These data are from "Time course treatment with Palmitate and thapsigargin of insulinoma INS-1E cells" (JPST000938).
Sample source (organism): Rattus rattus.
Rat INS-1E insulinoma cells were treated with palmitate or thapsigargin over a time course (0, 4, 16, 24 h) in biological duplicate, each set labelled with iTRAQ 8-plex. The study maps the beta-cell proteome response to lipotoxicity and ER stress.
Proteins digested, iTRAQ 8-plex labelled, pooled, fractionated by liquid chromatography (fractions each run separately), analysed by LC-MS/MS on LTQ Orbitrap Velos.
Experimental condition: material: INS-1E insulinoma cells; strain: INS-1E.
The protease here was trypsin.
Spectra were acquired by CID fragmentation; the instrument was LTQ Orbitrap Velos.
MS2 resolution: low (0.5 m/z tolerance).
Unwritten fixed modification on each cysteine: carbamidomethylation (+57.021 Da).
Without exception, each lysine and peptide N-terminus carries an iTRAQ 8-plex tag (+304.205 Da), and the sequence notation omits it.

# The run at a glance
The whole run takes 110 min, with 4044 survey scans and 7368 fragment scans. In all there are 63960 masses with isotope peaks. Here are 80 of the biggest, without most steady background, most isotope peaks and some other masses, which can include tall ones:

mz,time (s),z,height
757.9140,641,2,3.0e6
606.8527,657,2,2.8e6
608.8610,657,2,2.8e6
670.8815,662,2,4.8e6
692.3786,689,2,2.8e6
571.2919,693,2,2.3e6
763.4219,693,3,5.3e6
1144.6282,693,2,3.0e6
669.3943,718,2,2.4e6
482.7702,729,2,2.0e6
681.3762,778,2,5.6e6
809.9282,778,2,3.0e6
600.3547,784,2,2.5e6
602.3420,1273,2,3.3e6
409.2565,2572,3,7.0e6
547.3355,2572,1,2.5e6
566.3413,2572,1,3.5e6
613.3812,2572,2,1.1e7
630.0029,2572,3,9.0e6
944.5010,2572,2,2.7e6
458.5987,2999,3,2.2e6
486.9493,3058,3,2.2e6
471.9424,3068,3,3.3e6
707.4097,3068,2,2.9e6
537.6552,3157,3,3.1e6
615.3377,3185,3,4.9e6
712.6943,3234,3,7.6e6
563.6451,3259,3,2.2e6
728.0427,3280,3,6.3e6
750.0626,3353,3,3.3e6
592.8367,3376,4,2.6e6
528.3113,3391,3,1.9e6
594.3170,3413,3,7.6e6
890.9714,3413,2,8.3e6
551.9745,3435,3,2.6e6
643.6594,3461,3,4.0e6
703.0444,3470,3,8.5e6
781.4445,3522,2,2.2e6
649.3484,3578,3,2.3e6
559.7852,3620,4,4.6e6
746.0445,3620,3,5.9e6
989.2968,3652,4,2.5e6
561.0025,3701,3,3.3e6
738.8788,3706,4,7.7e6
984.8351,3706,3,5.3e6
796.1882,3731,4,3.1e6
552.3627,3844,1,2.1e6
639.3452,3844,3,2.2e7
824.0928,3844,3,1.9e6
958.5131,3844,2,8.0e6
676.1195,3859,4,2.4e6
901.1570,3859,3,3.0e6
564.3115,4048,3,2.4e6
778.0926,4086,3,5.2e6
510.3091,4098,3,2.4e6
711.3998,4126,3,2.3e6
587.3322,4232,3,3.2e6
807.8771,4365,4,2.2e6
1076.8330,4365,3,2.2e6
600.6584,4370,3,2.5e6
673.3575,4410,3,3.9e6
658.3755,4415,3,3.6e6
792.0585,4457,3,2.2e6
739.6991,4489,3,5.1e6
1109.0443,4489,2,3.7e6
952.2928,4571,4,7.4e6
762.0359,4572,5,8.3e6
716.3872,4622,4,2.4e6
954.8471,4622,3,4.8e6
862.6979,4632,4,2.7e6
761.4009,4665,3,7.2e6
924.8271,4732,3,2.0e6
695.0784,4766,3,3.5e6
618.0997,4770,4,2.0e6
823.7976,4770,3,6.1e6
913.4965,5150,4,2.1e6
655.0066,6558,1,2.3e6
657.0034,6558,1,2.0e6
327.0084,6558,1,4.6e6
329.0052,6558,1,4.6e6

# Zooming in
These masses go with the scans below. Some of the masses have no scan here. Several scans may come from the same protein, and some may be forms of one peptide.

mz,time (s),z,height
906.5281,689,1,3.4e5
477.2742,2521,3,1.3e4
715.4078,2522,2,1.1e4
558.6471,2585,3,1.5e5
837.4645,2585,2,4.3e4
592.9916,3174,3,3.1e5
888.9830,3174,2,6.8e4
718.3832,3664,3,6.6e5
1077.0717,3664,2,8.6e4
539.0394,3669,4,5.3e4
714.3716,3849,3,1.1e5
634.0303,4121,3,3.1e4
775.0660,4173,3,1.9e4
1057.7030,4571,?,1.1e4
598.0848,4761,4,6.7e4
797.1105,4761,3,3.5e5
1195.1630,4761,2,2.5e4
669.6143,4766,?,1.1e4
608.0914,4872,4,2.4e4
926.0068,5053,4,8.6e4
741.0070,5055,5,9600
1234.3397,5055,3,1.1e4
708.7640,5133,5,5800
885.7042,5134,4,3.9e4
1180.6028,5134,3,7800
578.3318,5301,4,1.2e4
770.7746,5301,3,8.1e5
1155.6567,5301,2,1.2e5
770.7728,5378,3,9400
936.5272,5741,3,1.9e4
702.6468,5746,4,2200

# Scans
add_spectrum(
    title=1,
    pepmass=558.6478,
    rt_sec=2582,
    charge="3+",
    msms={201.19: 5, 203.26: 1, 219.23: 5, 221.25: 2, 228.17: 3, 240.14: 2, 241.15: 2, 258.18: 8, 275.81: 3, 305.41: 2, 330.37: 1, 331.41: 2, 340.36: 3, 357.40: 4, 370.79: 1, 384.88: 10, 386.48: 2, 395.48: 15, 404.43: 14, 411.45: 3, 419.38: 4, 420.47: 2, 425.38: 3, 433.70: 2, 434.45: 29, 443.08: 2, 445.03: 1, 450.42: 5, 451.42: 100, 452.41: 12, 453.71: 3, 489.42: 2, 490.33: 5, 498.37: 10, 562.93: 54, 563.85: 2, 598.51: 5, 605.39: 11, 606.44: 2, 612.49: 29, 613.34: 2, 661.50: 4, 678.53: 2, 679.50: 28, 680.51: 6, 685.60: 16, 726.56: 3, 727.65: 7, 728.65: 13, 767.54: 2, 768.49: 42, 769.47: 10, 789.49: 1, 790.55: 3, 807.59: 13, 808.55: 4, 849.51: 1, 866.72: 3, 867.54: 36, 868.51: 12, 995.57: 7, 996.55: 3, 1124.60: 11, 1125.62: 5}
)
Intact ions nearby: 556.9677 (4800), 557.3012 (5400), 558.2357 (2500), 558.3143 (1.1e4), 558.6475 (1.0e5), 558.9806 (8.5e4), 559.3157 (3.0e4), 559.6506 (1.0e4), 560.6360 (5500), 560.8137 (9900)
Peak identities: 451.42 [y1 +K]; 275.81 [y2²⁺ +V]; 679.50 [y3 +E]; 340.36 [y3²⁺]; 807.59 [y4 +Q]; 404.43 [y4²⁺]; 419.38 [b1 +N]; 490.33 [b2 +A]; 605.39 [b3 +D]; 768.49 [b4 +Y]; 384.88 [b4²⁺]; 867.54 [b5 +V]; 434.45 [b5²⁺]; 995.57 [b6 +Q]; 498.37 [b6²⁺]; 1124.60 [b7 +E]; 562.93 [b7²⁺]; 612.49 [b8²⁺ +V]; 661.50 [y3-H2O]; 790.55 [y4-NH3]; 395.48 [y4-H2O²⁺]; 425.38 [b5-H2O²⁺]; 452.41 [y1+i]; 606.44 [b3+i]; 680.51 [y3+i]; 769.47 [b4+i]; 808.55 [y4+i]; 868.51 [b5+i]; 996.55 [b6+i]; 1125.62 [b7+i]
ID: NADYVQEVK
How sure: 0.99
Protein: Vesicle amine transport 1-like (Vat1l, M0R3N4, Rattus norvegicus)

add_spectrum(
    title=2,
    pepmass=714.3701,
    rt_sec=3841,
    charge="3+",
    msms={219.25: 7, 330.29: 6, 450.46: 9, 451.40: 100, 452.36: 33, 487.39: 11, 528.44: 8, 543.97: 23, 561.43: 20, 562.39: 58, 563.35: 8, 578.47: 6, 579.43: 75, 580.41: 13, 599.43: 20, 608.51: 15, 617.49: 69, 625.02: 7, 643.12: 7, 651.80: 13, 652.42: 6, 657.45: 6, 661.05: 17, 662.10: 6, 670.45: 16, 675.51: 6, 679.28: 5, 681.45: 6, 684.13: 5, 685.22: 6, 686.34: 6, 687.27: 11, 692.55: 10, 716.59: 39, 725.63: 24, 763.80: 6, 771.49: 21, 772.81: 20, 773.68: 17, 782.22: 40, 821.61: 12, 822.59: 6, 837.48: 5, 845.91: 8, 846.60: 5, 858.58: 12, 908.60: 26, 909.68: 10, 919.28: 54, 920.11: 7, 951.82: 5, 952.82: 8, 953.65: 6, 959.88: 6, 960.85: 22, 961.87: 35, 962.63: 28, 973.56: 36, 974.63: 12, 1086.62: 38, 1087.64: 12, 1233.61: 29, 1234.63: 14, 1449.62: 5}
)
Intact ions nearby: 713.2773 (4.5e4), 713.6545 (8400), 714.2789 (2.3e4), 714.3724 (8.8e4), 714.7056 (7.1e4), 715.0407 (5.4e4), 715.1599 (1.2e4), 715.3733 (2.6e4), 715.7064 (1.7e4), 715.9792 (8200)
Peak identities: 451.40 [y1 +K]; 579.43 [y2 +Q]; 692.55 [y3 +L]; 821.61 [y4 +E]; 908.60 [y5 +S]; 528.44 [y6²⁺ +M(ox)]; 599.43 [b2 +FM(ox)]; 670.45 [b3 +A]; 771.49 [b4 +T]; 858.58 [b5 +S]; 973.56 [b6 +D]; 487.39 [b6²⁺]; 1086.62 [b7 +L]; 543.97 [b7²⁺]; 1233.61 [b8 +M(ox)]; 617.49 [b8²⁺]; 661.05 [b9²⁺ +S]; 1449.62 [b10 +E]; 725.63 [b10²⁺]; 782.22 [b11²⁺ +L]; 561.43 [y2-H2O]; 562.39 [y2-NH3]; 675.51 [y3-NH3]; 608.51 [b8-H2O²⁺]; 651.80 [b9-H2O²⁺]; 716.59 [b10-H2O²⁺]; 563.35 [y2-NH3+i]; 580.41 [y2+i]; 822.59 [y4+i]; 909.68 [y5+i]; 974.63 [b6+i]; 1087.64 [b7+i]; 1234.63 [b8+i]
ID: FM(ox)ATSDLM(ox)SELQK
How sure: 0.99
Protein: Cullin-associated NEDD8-dissociated protein 2 (Cand2, Q9R0L4, Rattus norvegicus)

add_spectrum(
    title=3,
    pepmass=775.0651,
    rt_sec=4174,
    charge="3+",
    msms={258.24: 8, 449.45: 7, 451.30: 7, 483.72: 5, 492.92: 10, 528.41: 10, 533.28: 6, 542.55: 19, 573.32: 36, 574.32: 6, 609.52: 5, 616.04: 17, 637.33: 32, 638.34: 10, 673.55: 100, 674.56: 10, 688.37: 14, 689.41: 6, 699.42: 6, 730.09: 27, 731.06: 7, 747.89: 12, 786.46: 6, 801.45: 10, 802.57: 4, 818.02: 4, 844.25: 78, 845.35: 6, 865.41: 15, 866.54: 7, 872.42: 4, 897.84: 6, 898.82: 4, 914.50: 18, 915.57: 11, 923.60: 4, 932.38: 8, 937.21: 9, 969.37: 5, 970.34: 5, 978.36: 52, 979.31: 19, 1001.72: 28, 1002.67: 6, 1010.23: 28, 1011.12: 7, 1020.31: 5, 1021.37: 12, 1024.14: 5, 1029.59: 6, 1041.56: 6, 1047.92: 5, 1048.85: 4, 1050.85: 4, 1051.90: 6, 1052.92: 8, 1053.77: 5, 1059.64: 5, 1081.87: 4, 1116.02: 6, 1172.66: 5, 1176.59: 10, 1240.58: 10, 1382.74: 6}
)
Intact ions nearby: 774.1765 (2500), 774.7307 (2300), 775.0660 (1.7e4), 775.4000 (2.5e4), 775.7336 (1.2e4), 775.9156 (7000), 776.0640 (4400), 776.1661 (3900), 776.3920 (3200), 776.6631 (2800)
Peak identities: 451.30 [y3 +EM(ox)R]; 637.33 [y5 +GE]; 865.41 [y7 +LD]; 978.36 [y8 +I]; 1240.58 [y10 +FD]; 449.45 [b2²⁺ +CK]; 492.92 [b3²⁺ +S]; 542.55 [b4²⁺ +V]; 616.04 [b5²⁺ +F]; 673.55 [b6²⁺ +D]; 730.09 [b7²⁺ +I]; 786.46 [b8²⁺ +L]; 844.25 [b9²⁺ +D]; 872.42 [b10²⁺ +G]; 937.21 [b11²⁺ +E]; 1001.72 [b12²⁺ +E]; 638.34 [y5+i]; 866.54 [y7+i]; 979.31 [y8+i]
ID: CKSVFDILDGEEM(ox)R
How sure: 0.99
Protein: Cap-specific mRNA (nucleoside-2'-O-)-methyltransferase 1 (Cmtr1, Q5U2Z5, Rattus norvegicus)

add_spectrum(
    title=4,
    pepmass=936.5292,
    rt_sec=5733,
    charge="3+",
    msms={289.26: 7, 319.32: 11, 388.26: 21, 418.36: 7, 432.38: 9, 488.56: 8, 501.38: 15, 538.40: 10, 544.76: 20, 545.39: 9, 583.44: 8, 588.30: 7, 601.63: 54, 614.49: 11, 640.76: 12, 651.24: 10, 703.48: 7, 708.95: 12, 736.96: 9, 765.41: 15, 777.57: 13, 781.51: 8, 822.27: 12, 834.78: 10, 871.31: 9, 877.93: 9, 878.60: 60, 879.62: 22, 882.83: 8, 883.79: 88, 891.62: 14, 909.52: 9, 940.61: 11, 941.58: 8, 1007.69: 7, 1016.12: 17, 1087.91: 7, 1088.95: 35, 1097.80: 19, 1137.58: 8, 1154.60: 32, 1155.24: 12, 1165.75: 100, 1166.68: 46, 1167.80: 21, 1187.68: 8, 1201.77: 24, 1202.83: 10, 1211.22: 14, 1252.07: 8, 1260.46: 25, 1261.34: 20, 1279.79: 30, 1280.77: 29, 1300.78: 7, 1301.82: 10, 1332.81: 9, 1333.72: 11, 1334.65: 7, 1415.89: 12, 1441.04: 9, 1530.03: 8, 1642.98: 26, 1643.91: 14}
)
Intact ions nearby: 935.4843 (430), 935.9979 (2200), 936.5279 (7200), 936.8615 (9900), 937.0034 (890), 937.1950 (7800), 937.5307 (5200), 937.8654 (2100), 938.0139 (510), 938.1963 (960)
Peak identities: 289.26 [y2 +NR]; 388.26 [y3 +V]; 501.38 [y4 +L]; 614.49 [y5 +L]; 777.57 [y6 +Y]; 940.61 [y7 +Y]; 1165.75 [y9 +PQ]; 583.44 [y9²⁺]; 1279.79 [y10 +N]; 640.76 [y10²⁺]; 418.36 [b1 +I]; 878.60 [b5]; 488.56 [b6²⁺ +P]; 1201.77 [b8 +LI]; 601.63 [b8²⁺]; 1300.78 [b9 +V]; 1415.89 [b10 +D]; 765.41 [b11²⁺ +L]; 1642.98 [b12 +N]; 822.27 [b12²⁺]; 1016.12 [b15²⁺ +PQY]; 1097.80 [b16²⁺ +Y]; 1154.60 [b17²⁺ +L]; 1260.46 [b19²⁺ +LV]; 1088.95 [b16-H2O²⁺]; 879.62 [b5+i]; 1166.68 [y9+i]; 1202.83 [b8+i]; 1280.77 [y10+i]; 1643.91 [b12+i]
ID: IAM(ox)LEPLIVDLNPQYYLLVNR
How sure: 0.99
Protein: KIF-binding protein (Kifbp, G3V614, Rattus norvegicus)

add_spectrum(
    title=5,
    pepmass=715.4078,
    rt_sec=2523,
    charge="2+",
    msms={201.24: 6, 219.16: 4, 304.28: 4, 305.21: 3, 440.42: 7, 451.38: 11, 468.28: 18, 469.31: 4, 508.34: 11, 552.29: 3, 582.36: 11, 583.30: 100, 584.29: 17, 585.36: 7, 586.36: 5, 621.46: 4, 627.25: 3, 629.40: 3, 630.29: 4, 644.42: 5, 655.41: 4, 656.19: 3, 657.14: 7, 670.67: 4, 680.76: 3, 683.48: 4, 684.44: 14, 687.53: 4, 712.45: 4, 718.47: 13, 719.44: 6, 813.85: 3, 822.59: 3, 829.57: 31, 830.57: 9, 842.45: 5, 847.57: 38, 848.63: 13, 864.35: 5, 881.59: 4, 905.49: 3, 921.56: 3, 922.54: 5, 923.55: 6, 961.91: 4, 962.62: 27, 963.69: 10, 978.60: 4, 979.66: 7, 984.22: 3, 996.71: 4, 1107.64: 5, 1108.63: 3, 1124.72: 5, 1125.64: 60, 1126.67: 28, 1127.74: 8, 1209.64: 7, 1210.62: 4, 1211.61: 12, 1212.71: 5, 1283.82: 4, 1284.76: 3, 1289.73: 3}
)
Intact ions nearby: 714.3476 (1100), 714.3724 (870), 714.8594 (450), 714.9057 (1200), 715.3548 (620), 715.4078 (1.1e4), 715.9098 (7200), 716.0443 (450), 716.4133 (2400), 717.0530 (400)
Peak identities: 451.38 [y1 +K]; 508.34 [y2 +G]; 621.46 [y3 +L]; 718.47 [y4 +P]; 847.57 [y5 +E]; 962.62 [y6 +D]; 468.28 [b1 +Y]; 583.30 [b2 +D]; 712.45 [b3 +E]; 922.54 [b5 +PL]; 979.66 [b6 +G]; 829.57 [y5-H2O]; 440.42 [a1]; 684.44 [a3]; 469.31 [b1+i]; 584.29 [b2+i]; 719.44 [y4+i]; 848.63 [y5+i]; 963.69 [y6+i]
ID: YDEPLGK
How sure: 0.99
Protein: Tubulin-folding cofactor B (Tbcb, Q1RP74, Rattus norvegicus)

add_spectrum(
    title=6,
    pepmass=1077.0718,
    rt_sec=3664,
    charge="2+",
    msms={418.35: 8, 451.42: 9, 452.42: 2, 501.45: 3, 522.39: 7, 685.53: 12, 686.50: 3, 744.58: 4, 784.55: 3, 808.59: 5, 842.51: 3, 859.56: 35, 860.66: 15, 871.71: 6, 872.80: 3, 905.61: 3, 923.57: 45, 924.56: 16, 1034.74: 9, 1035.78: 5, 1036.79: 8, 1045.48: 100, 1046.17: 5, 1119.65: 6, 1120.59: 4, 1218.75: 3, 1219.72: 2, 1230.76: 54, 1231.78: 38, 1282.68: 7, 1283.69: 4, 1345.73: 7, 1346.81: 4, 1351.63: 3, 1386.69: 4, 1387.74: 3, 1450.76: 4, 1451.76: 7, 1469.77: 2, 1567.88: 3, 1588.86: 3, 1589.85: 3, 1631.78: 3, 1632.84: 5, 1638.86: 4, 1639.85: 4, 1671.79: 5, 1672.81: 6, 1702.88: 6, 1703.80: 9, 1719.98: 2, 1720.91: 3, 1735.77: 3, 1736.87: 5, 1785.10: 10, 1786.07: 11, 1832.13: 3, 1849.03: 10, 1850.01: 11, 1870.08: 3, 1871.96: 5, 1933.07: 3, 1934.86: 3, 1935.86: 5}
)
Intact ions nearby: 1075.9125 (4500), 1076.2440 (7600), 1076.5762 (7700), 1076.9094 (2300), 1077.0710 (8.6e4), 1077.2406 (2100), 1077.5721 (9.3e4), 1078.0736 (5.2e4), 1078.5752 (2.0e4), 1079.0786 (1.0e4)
Peak identities: 451.42 [y1 +K]; 522.39 [y2 +A]; 685.53 [y3 +Y]; 784.55 [y4 +V]; 871.71 [y5 +S]; 1034.74 [y6 +Y]; 1230.76 [y8 +PV]; 1345.73 [y9 +D]; 1588.86 [y11 +NE]; 1735.77 [y12 +M(ox)]; 418.35 [b1 +L]; 808.59 [b4 +M(ox)NE]; 923.57 [b5 +D]; 1119.65 [b7 +PV]; 1282.68 [b8 +Y]; 1631.78 [b11 +SVY]; 1702.88 [b12 +A]; 859.56 [y12-H2O²⁺]; 905.61 [b5-H2O]; 1351.63 [b9-H2O]; 1450.76 [b10-H2O]; 1451.76 [b10-NH3]; 452.42 [y1+i]; 686.50 [y3+i]; 872.80 [y5+i]; 924.56 [b5+i]; 1035.78 [y6+i]; 1120.59 [b7+i]; 1231.78 [y8+i]; 1283.69 [b8+i]; 1346.81 [y9+i]; 1589.85 [y11+i]
ID: LM(ox)NEDPVYSVYAK
How sure: 0.99
Protein: RCG55706 (Stam, A0A0G2K9W6, Rattus norvegicus)

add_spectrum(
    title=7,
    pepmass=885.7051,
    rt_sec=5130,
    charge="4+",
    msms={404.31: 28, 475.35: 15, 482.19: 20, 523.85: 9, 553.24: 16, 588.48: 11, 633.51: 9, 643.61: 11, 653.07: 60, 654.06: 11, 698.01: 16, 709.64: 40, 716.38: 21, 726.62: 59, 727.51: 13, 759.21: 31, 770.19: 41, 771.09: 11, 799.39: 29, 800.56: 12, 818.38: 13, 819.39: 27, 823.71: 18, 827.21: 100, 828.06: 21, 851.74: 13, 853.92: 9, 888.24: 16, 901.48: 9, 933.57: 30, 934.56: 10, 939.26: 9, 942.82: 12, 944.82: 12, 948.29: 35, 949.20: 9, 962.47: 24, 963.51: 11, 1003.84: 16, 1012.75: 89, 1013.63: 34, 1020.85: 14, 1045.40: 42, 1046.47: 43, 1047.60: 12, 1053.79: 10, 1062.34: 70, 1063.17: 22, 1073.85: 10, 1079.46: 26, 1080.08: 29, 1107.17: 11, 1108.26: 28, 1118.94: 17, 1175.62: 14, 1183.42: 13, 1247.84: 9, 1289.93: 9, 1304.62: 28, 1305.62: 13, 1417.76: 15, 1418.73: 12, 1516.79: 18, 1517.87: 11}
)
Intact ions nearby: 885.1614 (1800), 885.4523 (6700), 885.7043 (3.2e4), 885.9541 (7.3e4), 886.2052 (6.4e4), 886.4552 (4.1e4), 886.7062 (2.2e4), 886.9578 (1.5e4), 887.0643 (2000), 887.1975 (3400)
Peak identities: 482.19 [y3 +FCR]; 553.24 [y4 +A]; 716.38 [y5 +Y]; 962.47 [y7 +VM(ox)]; 698.01 [y8²⁺ +K]; 726.62 [y9²⁺ +G]; 770.19 [y10²⁺ +S]; 827.21 [y11²⁺ +N]; 948.29 [y13²⁺ +EL]; 1012.75 [y14²⁺ +E]; 1062.34 [y15²⁺ +V]; 1118.94 [y16²⁺ +L]; 1183.42 [y17²⁺ +E]; 1247.84 [y18²⁺ +E]; 404.31 [b1 +V]; 475.35 [b2 +A]; 633.51 [b4 +GT]; 819.39 [b6 +GE]; 933.57 [b8 +GG]; 1175.62 [b10 +LE]; 1304.62 [b11 +E]; 653.07 [b11²⁺]; 1417.76 [b12 +L]; 709.64 [b12²⁺]; 1516.79 [b13 +V]; 759.21 [b13²⁺]; 823.71 [b14²⁺ +E]; 888.24 [b15²⁺ +E]; 1045.40 [b18²⁺ +LNS]; 1073.85 [b19²⁺ +G]; 1289.93 [b20²⁺ +K]; 1046.47 [b9 or y26³⁺]; 934.56 [b8+i]; 963.51 [y7+i]; 1305.62 [b11+i]; 1418.73 [b12+i]; 1517.87 [b13+i]
ID: VAGTGEGGLEELVEELNSGKVM(ox)YAFCR
How sure: 0.99
Protein: Drebrin-like protein (Dbnl, Q9JHL4, Rattus norvegicus)

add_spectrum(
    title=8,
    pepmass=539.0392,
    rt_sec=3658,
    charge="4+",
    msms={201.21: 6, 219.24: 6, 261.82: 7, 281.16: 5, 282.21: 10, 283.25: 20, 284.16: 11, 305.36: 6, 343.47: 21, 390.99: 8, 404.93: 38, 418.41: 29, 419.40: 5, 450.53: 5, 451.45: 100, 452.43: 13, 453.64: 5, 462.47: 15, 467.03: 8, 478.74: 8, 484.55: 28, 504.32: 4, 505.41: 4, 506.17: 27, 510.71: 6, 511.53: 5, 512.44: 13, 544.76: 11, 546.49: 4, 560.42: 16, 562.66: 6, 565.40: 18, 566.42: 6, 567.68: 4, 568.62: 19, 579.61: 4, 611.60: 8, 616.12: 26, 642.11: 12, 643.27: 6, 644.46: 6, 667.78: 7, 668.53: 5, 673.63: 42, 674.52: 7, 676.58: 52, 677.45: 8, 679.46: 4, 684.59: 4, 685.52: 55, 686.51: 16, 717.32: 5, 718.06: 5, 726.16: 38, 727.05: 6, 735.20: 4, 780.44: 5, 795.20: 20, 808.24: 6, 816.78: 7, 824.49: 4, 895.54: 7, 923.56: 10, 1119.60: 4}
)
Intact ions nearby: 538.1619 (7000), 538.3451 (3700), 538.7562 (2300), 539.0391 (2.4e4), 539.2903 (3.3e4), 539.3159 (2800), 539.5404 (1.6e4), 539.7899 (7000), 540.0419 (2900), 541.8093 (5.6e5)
Same neutral mass as scan 6, in a different charge state and at about the same time. The peaks in common include that scan's b1, b5, b7, y1 and y3.
Peak identities: 451.45 [y1 +K]; 261.82 [y2²⁺ +A]; 685.52 [y3 +Y]; 343.47 [y3²⁺]; 616.12 [y8²⁺]; 673.63 [y9²⁺ +D]; 795.20 [y11²⁺ +NE]; 418.41 [b1 +L]; 565.40 [b2 +M(ox)]; 283.25 [b2²⁺]; 679.46 [b3 +N]; 404.93 [b4²⁺ +E]; 923.56 [b5 +D]; 462.47 [b5²⁺]; 1119.60 [b7 +PV]; 560.42 [b7²⁺]; 642.11 [b8²⁺ +Y]; 676.58 [b9-H2O²⁺]; 726.16 [b10-H2O²⁺]; 895.54 [a5]; 419.40 [b1+i]; 452.43 [y1+i]; 566.42 [b2+i]; 686.51 [y3+i]
ID: LM(ox)NEDPVYSVYAK
How sure: 0.99
Protein: RCG55706 (Stam, A0A0G2K9W6, Rattus norvegicus)

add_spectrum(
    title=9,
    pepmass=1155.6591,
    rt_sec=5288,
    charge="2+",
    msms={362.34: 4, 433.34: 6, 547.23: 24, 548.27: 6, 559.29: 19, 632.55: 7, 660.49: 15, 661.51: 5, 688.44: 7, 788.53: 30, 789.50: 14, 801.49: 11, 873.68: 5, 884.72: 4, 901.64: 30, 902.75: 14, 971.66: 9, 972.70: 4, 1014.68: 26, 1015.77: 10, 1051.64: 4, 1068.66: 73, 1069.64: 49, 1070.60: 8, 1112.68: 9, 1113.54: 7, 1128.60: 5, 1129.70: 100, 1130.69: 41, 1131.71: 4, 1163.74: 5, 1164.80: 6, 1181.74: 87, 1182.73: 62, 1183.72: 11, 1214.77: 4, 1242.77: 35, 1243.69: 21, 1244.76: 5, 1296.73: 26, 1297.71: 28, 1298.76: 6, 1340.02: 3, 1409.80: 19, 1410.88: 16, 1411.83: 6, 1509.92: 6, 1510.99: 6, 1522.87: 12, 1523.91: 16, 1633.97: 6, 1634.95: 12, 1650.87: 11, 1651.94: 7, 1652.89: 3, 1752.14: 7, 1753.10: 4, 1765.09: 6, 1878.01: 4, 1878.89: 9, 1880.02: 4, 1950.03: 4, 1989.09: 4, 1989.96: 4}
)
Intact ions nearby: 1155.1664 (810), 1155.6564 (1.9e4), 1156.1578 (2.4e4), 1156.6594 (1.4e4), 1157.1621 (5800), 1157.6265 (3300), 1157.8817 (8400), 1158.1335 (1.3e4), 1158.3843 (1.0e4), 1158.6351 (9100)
Peak identities: 559.29 [y6]; 688.44 [y7 +E]; 801.49 [y8 +I]; 971.66 [y10 +GI]; 1068.66 [y11 +P]; 1181.74 [y12 +L]; 1296.73 [y13 +D]; 1409.80 [y14 +L]; 1522.87 [y15 +L]; 1650.87 [y16 +Q]; 1878.01 [y18 +NI]; 362.34 [b1 +G]; 433.34 [b2 +A]; 547.23 [b3 +N]; 660.49 [b4 +I]; 788.53 [b5 +Q]; 901.64 [b6 +L]; 1014.68 [b7 +L]; 1129.70 [b8 +D]; 1242.77 [b9 +L]; 1340.02 [b10 +P]; 1509.92 [b12 +GI]; 1752.14 [b14 +IE]; 1051.64 [y11-NH3]; 1163.74 [y12-H2O]; 1164.80 [y12-NH3]; 1633.97 [y16-NH3]; 1112.68 [b8-NH3]; 632.55 [a4]; 1214.77 [a9]; 548.27 [b3+i]; 661.51 [b4+i]; 789.50 [b5+i]; 902.75 [b6+i]; 972.70 [y10+i]; 1015.77 [b7+i]; 1069.64 [y11+i]; 1113.54 [b8-NH3+i]; 1130.69 [b8+i]; 1182.73 [y12+i]; 1243.69 [b9+i]; 1410.88 [y14+i]; 1510.99 [b12+i]; 1651.94 [y16+i]; 1753.10 [b14+i]
ID: GANIQLLDLPGIIEGAAQGR
How sure: 0.99
Protein: Developmentally-regulated GTP-binding protein 2 (Drg2, A6HF46, Rattus norvegicus)

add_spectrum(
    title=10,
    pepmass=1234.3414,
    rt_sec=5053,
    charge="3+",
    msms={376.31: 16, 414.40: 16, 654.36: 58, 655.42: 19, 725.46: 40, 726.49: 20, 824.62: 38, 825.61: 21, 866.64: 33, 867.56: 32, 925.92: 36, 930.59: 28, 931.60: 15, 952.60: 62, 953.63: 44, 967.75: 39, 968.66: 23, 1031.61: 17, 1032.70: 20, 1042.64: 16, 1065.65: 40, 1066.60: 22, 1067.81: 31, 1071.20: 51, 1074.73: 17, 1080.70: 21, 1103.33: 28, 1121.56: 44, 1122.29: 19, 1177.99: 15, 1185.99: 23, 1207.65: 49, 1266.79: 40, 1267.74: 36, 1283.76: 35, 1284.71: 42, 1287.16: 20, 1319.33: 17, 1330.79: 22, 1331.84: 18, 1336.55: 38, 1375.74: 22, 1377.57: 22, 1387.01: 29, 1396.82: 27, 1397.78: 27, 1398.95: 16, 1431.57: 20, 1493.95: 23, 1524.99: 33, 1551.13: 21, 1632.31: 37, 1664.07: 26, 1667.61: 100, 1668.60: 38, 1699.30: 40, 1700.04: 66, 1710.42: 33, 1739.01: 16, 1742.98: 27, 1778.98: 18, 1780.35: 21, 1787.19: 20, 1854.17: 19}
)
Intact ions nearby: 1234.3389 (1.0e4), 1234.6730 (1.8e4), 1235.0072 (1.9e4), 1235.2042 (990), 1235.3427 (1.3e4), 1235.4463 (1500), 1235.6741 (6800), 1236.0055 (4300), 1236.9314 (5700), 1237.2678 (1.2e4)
Peak identities: 930.59 [y8]; 1031.61 [y9 +T]; 1330.79 [y12 +GEI]; 925.92 [y14²⁺ +SK]; 1375.74 [y23²⁺]; 376.31 [b1 +A]; 654.36 [b3 +YD]; 725.46 [b4 +A]; 824.62 [b5 +V]; 952.60 [b6 +Q]; 1065.65 [b7 +L]; 1283.76 [b9 +FA]; 1396.82 [b10 +L]; 655.42 [b3+i]; 726.49 [b4+i]; 825.61 [b5+i]; 931.60 [y8+i]; 953.63 [b6+i]; 1066.60 [b7+i]; 1331.84 [y12+i]; 1397.78 [b10+i]
ID: AYDAVQLFALTGPAESKGEITPELLGVM(ox)R
How sure: 0.90
Protein: Guanine nucleotide-binding protein G(z) subunit alpha (Gnaz, P19627, Rattus norvegicus)

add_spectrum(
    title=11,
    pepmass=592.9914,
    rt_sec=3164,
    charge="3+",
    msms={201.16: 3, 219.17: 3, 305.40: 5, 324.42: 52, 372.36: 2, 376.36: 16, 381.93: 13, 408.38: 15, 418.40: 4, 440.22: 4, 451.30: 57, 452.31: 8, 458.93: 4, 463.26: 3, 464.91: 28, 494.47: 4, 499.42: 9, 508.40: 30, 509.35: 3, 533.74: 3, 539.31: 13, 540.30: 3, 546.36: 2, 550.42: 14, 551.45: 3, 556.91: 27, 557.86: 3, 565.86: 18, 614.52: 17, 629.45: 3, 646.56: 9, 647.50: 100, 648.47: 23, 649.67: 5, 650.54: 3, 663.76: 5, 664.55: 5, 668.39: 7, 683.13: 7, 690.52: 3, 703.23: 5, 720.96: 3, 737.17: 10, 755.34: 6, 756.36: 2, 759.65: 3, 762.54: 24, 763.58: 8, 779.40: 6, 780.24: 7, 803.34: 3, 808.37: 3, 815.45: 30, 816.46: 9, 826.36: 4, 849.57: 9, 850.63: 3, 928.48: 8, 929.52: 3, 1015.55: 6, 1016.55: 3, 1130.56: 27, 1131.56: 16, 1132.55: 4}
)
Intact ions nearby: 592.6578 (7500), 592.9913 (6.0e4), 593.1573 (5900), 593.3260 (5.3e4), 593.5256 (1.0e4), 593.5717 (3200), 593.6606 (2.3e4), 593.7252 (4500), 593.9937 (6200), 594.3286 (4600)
Peak identities: 451.30 [y1 +K]; 550.42 [y2 +V]; 647.50 [y3 +P]; 324.42 [y3²⁺]; 762.54 [y4 +D]; 381.93 [y4²⁺]; 849.57 [y5 +S]; 376.36 [b1 +A]; 539.31 [b2 +Y]; 668.39 [b3 +E]; 815.45 [b4 +M(ox)]; 408.38 [b4²⁺]; 928.48 [b5 +L]; 464.91 [b5²⁺]; 1015.55 [b6 +S]; 508.40 [b6²⁺]; 1130.56 [b7 +D]; 565.86 [b7²⁺]; 614.52 [b8²⁺ +P]; 629.45 [y3-H2O]; 499.42 [b6-H2O²⁺]; 556.91 [b7-H2O²⁺]; 452.31 [y1+i]; 540.30 [b2+i]; 551.45 [y2+i]; 648.47 [y3+i]; 763.58 [y4+i]; 816.46 [b4+i]; 850.63 [y5+i]; 929.52 [b5+i]; 1016.55 [b6+i]; 1131.56 [b7+i]
ID: AYEM(ox)LSDPVK
How sure: 0.99
Protein: DnaJ homolog subfamily C member 2 (Dnajc2, Q7TQ20, Rattus norvegicus)

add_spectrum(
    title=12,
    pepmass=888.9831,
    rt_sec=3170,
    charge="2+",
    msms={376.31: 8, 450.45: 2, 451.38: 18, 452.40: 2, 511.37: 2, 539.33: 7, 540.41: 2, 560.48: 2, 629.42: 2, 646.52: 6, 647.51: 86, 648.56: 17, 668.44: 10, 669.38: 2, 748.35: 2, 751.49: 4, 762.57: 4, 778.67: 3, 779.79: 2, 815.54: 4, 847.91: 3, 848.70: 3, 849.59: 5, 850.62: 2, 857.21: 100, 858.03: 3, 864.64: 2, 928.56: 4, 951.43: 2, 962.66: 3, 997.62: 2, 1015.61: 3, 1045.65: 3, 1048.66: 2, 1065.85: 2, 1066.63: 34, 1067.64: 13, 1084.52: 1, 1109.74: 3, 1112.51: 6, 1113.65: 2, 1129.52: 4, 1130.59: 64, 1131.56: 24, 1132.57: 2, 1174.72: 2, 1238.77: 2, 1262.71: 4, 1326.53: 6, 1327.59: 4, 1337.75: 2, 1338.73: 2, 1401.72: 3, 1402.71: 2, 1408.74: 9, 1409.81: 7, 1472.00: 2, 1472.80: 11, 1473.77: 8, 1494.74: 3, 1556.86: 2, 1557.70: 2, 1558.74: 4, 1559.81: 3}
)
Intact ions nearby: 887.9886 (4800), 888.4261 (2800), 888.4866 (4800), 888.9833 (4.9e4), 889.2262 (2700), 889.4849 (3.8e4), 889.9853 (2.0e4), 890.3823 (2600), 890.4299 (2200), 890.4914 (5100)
The same neutral mass as scan 11, in a different charge state and at about the same time. Shared peaks include scan 11's b4, b5, b6, b7, y1, y3, y4 and y5.
Peak identities: 451.38 [y1 +K]; 647.51 [y3 +PV]; 762.57 [y4 +D]; 849.59 [y5 +S]; 962.66 [y6 +L]; 1109.74 [y7 +M(ox)]; 1238.77 [y8 +E]; 1401.72 [y9 +Y]; 376.31 [b1 +A]; 539.33 [b2 +Y]; 668.44 [b3 +E]; 815.54 [b4 +M(ox)]; 928.56 [b5 +L]; 1015.61 [b6 +S]; 1130.59 [b7 +D]; 629.42 [y3-H2O]; 997.62 [b6-H2O]; 1112.51 [b7-H2O]; 511.37 [a2]; 452.40 [y1+i]; 540.41 [b2+i]; 648.56 [y3+i]; 669.38 [b3+i]; 850.62 [y5+i]; 1113.65 [b7-H2O+i]; 1131.56 [b7+i]; 1402.71 [y9+i]
ID: AYEM(ox)LSDPVK
How sure: 0.99
Protein: DnaJ homolog subfamily C member 2 (Dnajc2, Q7TQ20, Rattus norvegicus)

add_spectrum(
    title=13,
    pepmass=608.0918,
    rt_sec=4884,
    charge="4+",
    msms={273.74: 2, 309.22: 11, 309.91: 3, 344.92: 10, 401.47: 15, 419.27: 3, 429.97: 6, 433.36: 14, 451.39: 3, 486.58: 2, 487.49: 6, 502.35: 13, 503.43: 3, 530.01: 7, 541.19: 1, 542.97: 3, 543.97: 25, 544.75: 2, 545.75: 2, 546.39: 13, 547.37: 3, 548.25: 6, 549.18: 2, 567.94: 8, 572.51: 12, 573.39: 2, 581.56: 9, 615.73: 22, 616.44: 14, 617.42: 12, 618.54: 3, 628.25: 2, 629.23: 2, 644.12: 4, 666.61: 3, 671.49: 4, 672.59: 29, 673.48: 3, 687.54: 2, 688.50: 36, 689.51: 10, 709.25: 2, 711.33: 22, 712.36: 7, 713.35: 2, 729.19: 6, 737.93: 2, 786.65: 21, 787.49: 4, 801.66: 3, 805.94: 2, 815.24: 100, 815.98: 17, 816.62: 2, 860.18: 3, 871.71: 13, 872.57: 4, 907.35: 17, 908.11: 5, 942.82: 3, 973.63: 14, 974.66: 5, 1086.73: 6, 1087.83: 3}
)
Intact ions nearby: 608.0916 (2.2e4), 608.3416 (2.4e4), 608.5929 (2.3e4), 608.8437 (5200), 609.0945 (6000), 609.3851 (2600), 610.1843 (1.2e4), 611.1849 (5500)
Peak identities: 419.27 [y3 +EDR]; 548.25 [y4 +E]; 711.33 [y5 +Y]; 572.51 [y6²⁺ +K]; 672.59 [y8²⁺ +LS]; 729.19 [y9²⁺ +I]; 786.65 [y10²⁺ +D]; 815.24 [y11²⁺ +G]; 871.71 [y12²⁺ +L]; 581.56 [y12³⁺]; 907.35 [y13²⁺ +A]; 433.36 [b1 +Q]; 546.39 [b2 +L]; 309.22 [b3²⁺ +A]; 688.50 [b4 +A]; 344.92 [b4²⁺]; 801.66 [b5 +L]; 401.47 [b5²⁺]; 973.63 [b7 +GD]; 1086.73 [b8 +I]; 644.12 [b10²⁺ +LS]; 860.18 [b11²⁺ +K]; 671.49 [b4-NH3]; 543.97 [b8²⁺ or y11³⁺]; 547.37 [b2+i]; 549.18 [y4+i]; 689.51 [b4+i]; 712.36 [y5+i]; 974.66 [b7+i]; 1087.83 [b8+i]
ID: QLAALGDILSKYEEDR
How sure: 0.99
Protein: Rho guanine nucleotide exchange factor 11 (Arhgef11, F1LQS9, Rattus norvegicus)

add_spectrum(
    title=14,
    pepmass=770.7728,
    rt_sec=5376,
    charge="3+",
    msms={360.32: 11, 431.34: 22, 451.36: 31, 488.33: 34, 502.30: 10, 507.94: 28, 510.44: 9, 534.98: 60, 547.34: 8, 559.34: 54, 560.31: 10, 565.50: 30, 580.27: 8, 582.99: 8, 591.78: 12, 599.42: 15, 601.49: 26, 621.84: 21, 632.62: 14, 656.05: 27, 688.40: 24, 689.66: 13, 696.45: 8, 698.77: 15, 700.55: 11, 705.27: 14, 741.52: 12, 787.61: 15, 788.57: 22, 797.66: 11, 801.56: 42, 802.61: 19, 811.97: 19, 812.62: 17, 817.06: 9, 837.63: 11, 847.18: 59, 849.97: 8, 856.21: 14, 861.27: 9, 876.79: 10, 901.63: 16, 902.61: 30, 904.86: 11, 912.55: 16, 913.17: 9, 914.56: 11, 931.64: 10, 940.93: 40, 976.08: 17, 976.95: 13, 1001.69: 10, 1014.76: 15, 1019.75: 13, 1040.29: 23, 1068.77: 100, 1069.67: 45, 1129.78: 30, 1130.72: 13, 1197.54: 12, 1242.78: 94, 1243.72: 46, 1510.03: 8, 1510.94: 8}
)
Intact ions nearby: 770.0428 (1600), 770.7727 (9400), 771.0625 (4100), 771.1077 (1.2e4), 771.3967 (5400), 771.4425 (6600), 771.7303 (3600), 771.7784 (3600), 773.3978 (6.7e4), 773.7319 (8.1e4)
The same neutral mass as scan 9, at another charge. The peaks in common include scan 9's b6, b7, b8, b9, b12, y6, y7 and y8.
Peak identities: 360.32 [y3 +QGR]; 431.34 [y4 +A]; 502.30 [y5 +A]; 559.34 [y6 +G]; 688.40 [y7 +E]; 801.56 [y8 +I]; 914.56 [y9 +I]; 534.98 [y11²⁺ +PG]; 591.78 [y12²⁺ +L]; 547.34 [b3 +GAN]; 788.57 [b5 +IQ]; 901.63 [b6 +L]; 451.36 [b6²⁺]; 1014.76 [b7 +L]; 1129.78 [b8 +D]; 565.50 [b8²⁺]; 1242.78 [b9 +L]; 1510.03 [b12 +PGI]; 811.97 [b13²⁺ +I]; 876.79 [b14²⁺ +E]; 940.93 [b16²⁺ +GA]; 976.08 [b17²⁺ +A]; 1040.29 [b18²⁺ +Q]; 696.45 [y14-H2O²⁺]; 817.06 [y16-H2O²⁺]; 1068.77 [y11 or b19²⁺]; 560.31 [y6+i]; 802.61 [y8+i]; 1130.72 [b8+i]; 1243.72 [b9+i]; 1510.94 [b12+i]
ID: GANIQLLDLPGIIEGAAQGR
How sure: 0.99
Protein: Developmentally-regulated GTP-binding protein 2 (Drg2, A6HF46, Rattus norvegicus)

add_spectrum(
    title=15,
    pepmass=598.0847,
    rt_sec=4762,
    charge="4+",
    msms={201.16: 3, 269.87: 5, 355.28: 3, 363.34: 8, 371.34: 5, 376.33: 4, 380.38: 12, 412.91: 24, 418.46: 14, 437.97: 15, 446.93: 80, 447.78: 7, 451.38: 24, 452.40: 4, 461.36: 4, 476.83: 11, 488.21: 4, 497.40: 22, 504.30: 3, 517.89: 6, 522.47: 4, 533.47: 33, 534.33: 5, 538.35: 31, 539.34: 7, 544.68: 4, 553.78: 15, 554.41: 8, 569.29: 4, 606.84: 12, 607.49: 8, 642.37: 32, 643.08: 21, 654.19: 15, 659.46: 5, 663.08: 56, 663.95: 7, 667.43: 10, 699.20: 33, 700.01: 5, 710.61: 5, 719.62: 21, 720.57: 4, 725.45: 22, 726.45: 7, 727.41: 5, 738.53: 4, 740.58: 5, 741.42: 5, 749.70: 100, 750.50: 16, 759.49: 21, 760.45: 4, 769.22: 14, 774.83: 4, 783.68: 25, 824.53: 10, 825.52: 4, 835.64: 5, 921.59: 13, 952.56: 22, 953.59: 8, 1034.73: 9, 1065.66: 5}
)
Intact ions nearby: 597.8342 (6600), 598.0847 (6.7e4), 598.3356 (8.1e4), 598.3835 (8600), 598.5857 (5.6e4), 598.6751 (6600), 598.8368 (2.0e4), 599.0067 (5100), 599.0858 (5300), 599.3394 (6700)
Against scan 10, this peptide measures about 1311.69 Da lighter. The peaks in common include that scan's b1, b4, b5, b6 and b7. Shifted by that mass, divided by the ion's charge: scan 10's y14²⁺ to 269.87 (y2²⁺ here), y23²⁺ to 719.62 (y11²⁺ here).
Peak identities: 451.38 [y1 +K]; 538.35 [y2 +S]; 269.87 [y2²⁺]; 667.43 [y3 +E]; 738.53 [y4 +A]; 835.64 [y5 +P]; 418.46 [y5²⁺]; 446.93 [y6²⁺ +G]; 497.40 [y7²⁺ +T]; 553.78 [y8²⁺ +L]; 663.08 [y10²⁺ +FA]; 719.62 [y11²⁺ +L]; 783.68 [y12²⁺ +Q]; 376.33 [b1 +A]; 725.45 [b4 +YDA]; 824.53 [b5 +V]; 412.91 [b5²⁺]; 952.56 [b6 +Q]; 476.83 [b6²⁺]; 1065.66 [b7 +L]; 533.47 [b7²⁺]; 606.84 [b8²⁺ +F]; 642.37 [b9²⁺ +A]; 699.20 [b10²⁺ +L]; 749.70 [b11²⁺ +T]; 740.58 [b11-H2O²⁺]; 769.22 [b12-H2O²⁺]; 452.40 [y1+i]; 726.45 [b4+i]; 825.52 [b5+i]; 953.59 [b6+i]
ID: AYDAVQLFALTGPAESK
How sure: 0.99
Protein: Guanine nucleotide-binding protein G(z) subunit alpha (Gnaz, P19627, Rattus norvegicus)

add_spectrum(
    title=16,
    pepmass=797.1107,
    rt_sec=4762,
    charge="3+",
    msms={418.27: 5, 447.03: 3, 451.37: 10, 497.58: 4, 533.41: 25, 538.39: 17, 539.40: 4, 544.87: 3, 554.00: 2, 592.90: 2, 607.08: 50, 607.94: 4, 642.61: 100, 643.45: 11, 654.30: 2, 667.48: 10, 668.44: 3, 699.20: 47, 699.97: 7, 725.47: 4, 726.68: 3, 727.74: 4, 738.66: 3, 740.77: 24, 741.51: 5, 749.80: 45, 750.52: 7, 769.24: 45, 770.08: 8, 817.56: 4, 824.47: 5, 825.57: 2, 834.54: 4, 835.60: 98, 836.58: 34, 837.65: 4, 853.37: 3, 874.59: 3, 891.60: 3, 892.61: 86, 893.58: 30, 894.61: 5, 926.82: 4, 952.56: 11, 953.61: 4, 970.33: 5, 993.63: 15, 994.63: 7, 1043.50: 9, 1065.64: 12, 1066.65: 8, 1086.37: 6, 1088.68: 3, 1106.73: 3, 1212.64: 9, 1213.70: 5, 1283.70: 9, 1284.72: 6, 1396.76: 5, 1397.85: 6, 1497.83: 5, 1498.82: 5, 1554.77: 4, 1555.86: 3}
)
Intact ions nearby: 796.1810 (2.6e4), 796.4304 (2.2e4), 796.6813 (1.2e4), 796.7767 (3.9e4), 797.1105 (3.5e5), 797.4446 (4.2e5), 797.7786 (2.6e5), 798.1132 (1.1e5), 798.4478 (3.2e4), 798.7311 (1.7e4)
Same neutral mass as scan 15, at another charge and at about the same time. Recurring here: scan 15's b10²⁺, b11²⁺, y1, y2, y3, y5, y5²⁺ and y8²⁺.
Peak identities: 451.37 [y1 +K]; 538.39 [y2 +S]; 667.48 [y3 +E]; 835.60 [y5 +PA]; 418.27 [y5²⁺]; 892.61 [y6 +G]; 993.63 [y7 +T]; 1106.73 [y8 +L]; 554.00 [y8²⁺]; 654.30 [b3 +AYD]; 725.47 [b4 +A]; 824.47 [b5 +V]; 952.56 [b6 +Q]; 1065.64 [b7 +L]; 533.41 [b7²⁺]; 1212.64 [b8 +F]; 607.08 [b8²⁺]; 1283.70 [b9 +A]; 642.61 [b9²⁺]; 1396.76 [b10 +L]; 699.20 [b10²⁺]; 1497.83 [b11 +T]; 749.80 [b11²⁺]; 1554.77 [b12 +G]; 874.59 [y6-H2O]; 1088.68 [y8-H2O]; 544.87 [y8-H2O²⁺]; 740.77 [b11-H2O²⁺]; 769.24 [b12-H2O²⁺]; 668.44 [y3+i]; 825.57 [b5+i]; 836.58 [y5+i]; 893.58 [y6+i]; 953.61 [b6+i]; 994.63 [y7+i]; 1066.65 [b7+i]; 1213.70 [b8+i]; 1284.72 [b9+i]; 1498.82 [b11+i]; 1555.86 [b12+i]
ID: AYDAVQLFALTGPAESK
How sure: 0.99
Protein: Guanine nucleotide-binding protein G(z) subunit alpha (Gnaz, P19627, Rattus norvegicus)

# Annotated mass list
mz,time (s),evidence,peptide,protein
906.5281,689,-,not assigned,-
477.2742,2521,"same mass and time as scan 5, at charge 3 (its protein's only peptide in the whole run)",YDEPLGK,Tbcb (rests on one peptide)
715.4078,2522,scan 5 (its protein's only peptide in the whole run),YDEPLGK,Tbcb (rests on one peptide)
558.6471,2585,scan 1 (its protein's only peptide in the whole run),NADYVQEVK,Vat1l (rests on one peptide)
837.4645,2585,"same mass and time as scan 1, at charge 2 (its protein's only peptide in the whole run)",NADYVQEVK,Vat1l (rests on one peptide)
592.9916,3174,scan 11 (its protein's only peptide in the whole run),AYEM(ox)LSDPVK,Dnajc2 (rests on one peptide)
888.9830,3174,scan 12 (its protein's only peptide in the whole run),AYEM(ox)LSDPVK,Dnajc2 (rests on one peptide)
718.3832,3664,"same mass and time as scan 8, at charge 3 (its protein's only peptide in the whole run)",LM(ox)NEDPVYSVYAK,Stam (rests on one peptide)
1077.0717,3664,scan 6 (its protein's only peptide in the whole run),LM(ox)NEDPVYSVYAK,Stam (rests on one peptide)
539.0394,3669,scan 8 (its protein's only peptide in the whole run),LM(ox)NEDPVYSVYAK,Stam (rests on one peptide)
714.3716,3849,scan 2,FM(ox)ATSDLM(ox)SELQK,Cand2
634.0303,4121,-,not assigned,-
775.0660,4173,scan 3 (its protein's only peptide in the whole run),CKSVFDILDGEEM(ox)R,Cmtr1 (rests on one peptide)
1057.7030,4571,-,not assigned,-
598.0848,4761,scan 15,AYDAVQLFALTGPAESK,Gnaz
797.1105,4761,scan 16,AYDAVQLFALTGPAESK,Gnaz
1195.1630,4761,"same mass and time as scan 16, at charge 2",AYDAVQLFALTGPAESK,Gnaz
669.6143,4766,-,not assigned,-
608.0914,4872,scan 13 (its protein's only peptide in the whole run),QLAALGDILSKYEEDR,Arhgef11 (rests on one peptide)
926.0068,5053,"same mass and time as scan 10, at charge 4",AYDAVQLFALTGPAESKGEITPELLGVM(ox)R,Gnaz
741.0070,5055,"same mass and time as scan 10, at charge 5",AYDAVQLFALTGPAESKGEITPELLGVM(ox)R,Gnaz
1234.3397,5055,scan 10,AYDAVQLFALTGPAESKGEITPELLGVM(ox)R,Gnaz
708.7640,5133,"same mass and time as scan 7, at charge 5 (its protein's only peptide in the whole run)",VAGTGEGGLEELVEELNSGKVM(ox)YAFCR,Dbnl (rests on one peptide)
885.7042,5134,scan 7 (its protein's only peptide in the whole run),VAGTGEGGLEELVEELNSGKVM(ox)YAFCR,Dbnl (rests on one peptide)
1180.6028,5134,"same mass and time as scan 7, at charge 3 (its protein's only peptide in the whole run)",VAGTGEGGLEELVEELNSGKVM(ox)YAFCR,Dbnl (rests on one peptide)
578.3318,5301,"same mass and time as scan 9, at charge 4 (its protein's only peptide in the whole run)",GANIQLLDLPGIIEGAAQGR,Drg2 (rests on one peptide)
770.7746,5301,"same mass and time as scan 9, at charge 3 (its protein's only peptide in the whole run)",GANIQLLDLPGIIEGAAQGR,Drg2 (rests on one peptide)
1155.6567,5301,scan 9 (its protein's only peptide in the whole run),GANIQLLDLPGIIEGAAQGR,Drg2 (rests on one peptide)
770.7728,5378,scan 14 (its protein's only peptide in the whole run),GANIQLLDLPGIIEGAAQGR,Drg2 (rests on one peptide)
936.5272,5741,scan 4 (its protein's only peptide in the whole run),IAM(ox)LEPLIVDLNPQYYLLVNR,Kifbp (rests on one peptide)
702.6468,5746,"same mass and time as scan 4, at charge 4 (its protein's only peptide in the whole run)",IAM(ox)LEPLIVDLNPQYYLLVNR,Kifbp (rests on one peptide)

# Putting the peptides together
- Scans 10, 15 and 16: 2 peptides of Guanine nucleotide-binding protein G(z) subunit alpha (Gnaz, P19627, Rattus norvegicus). These scans cover residues 101-129 of its 355 residues.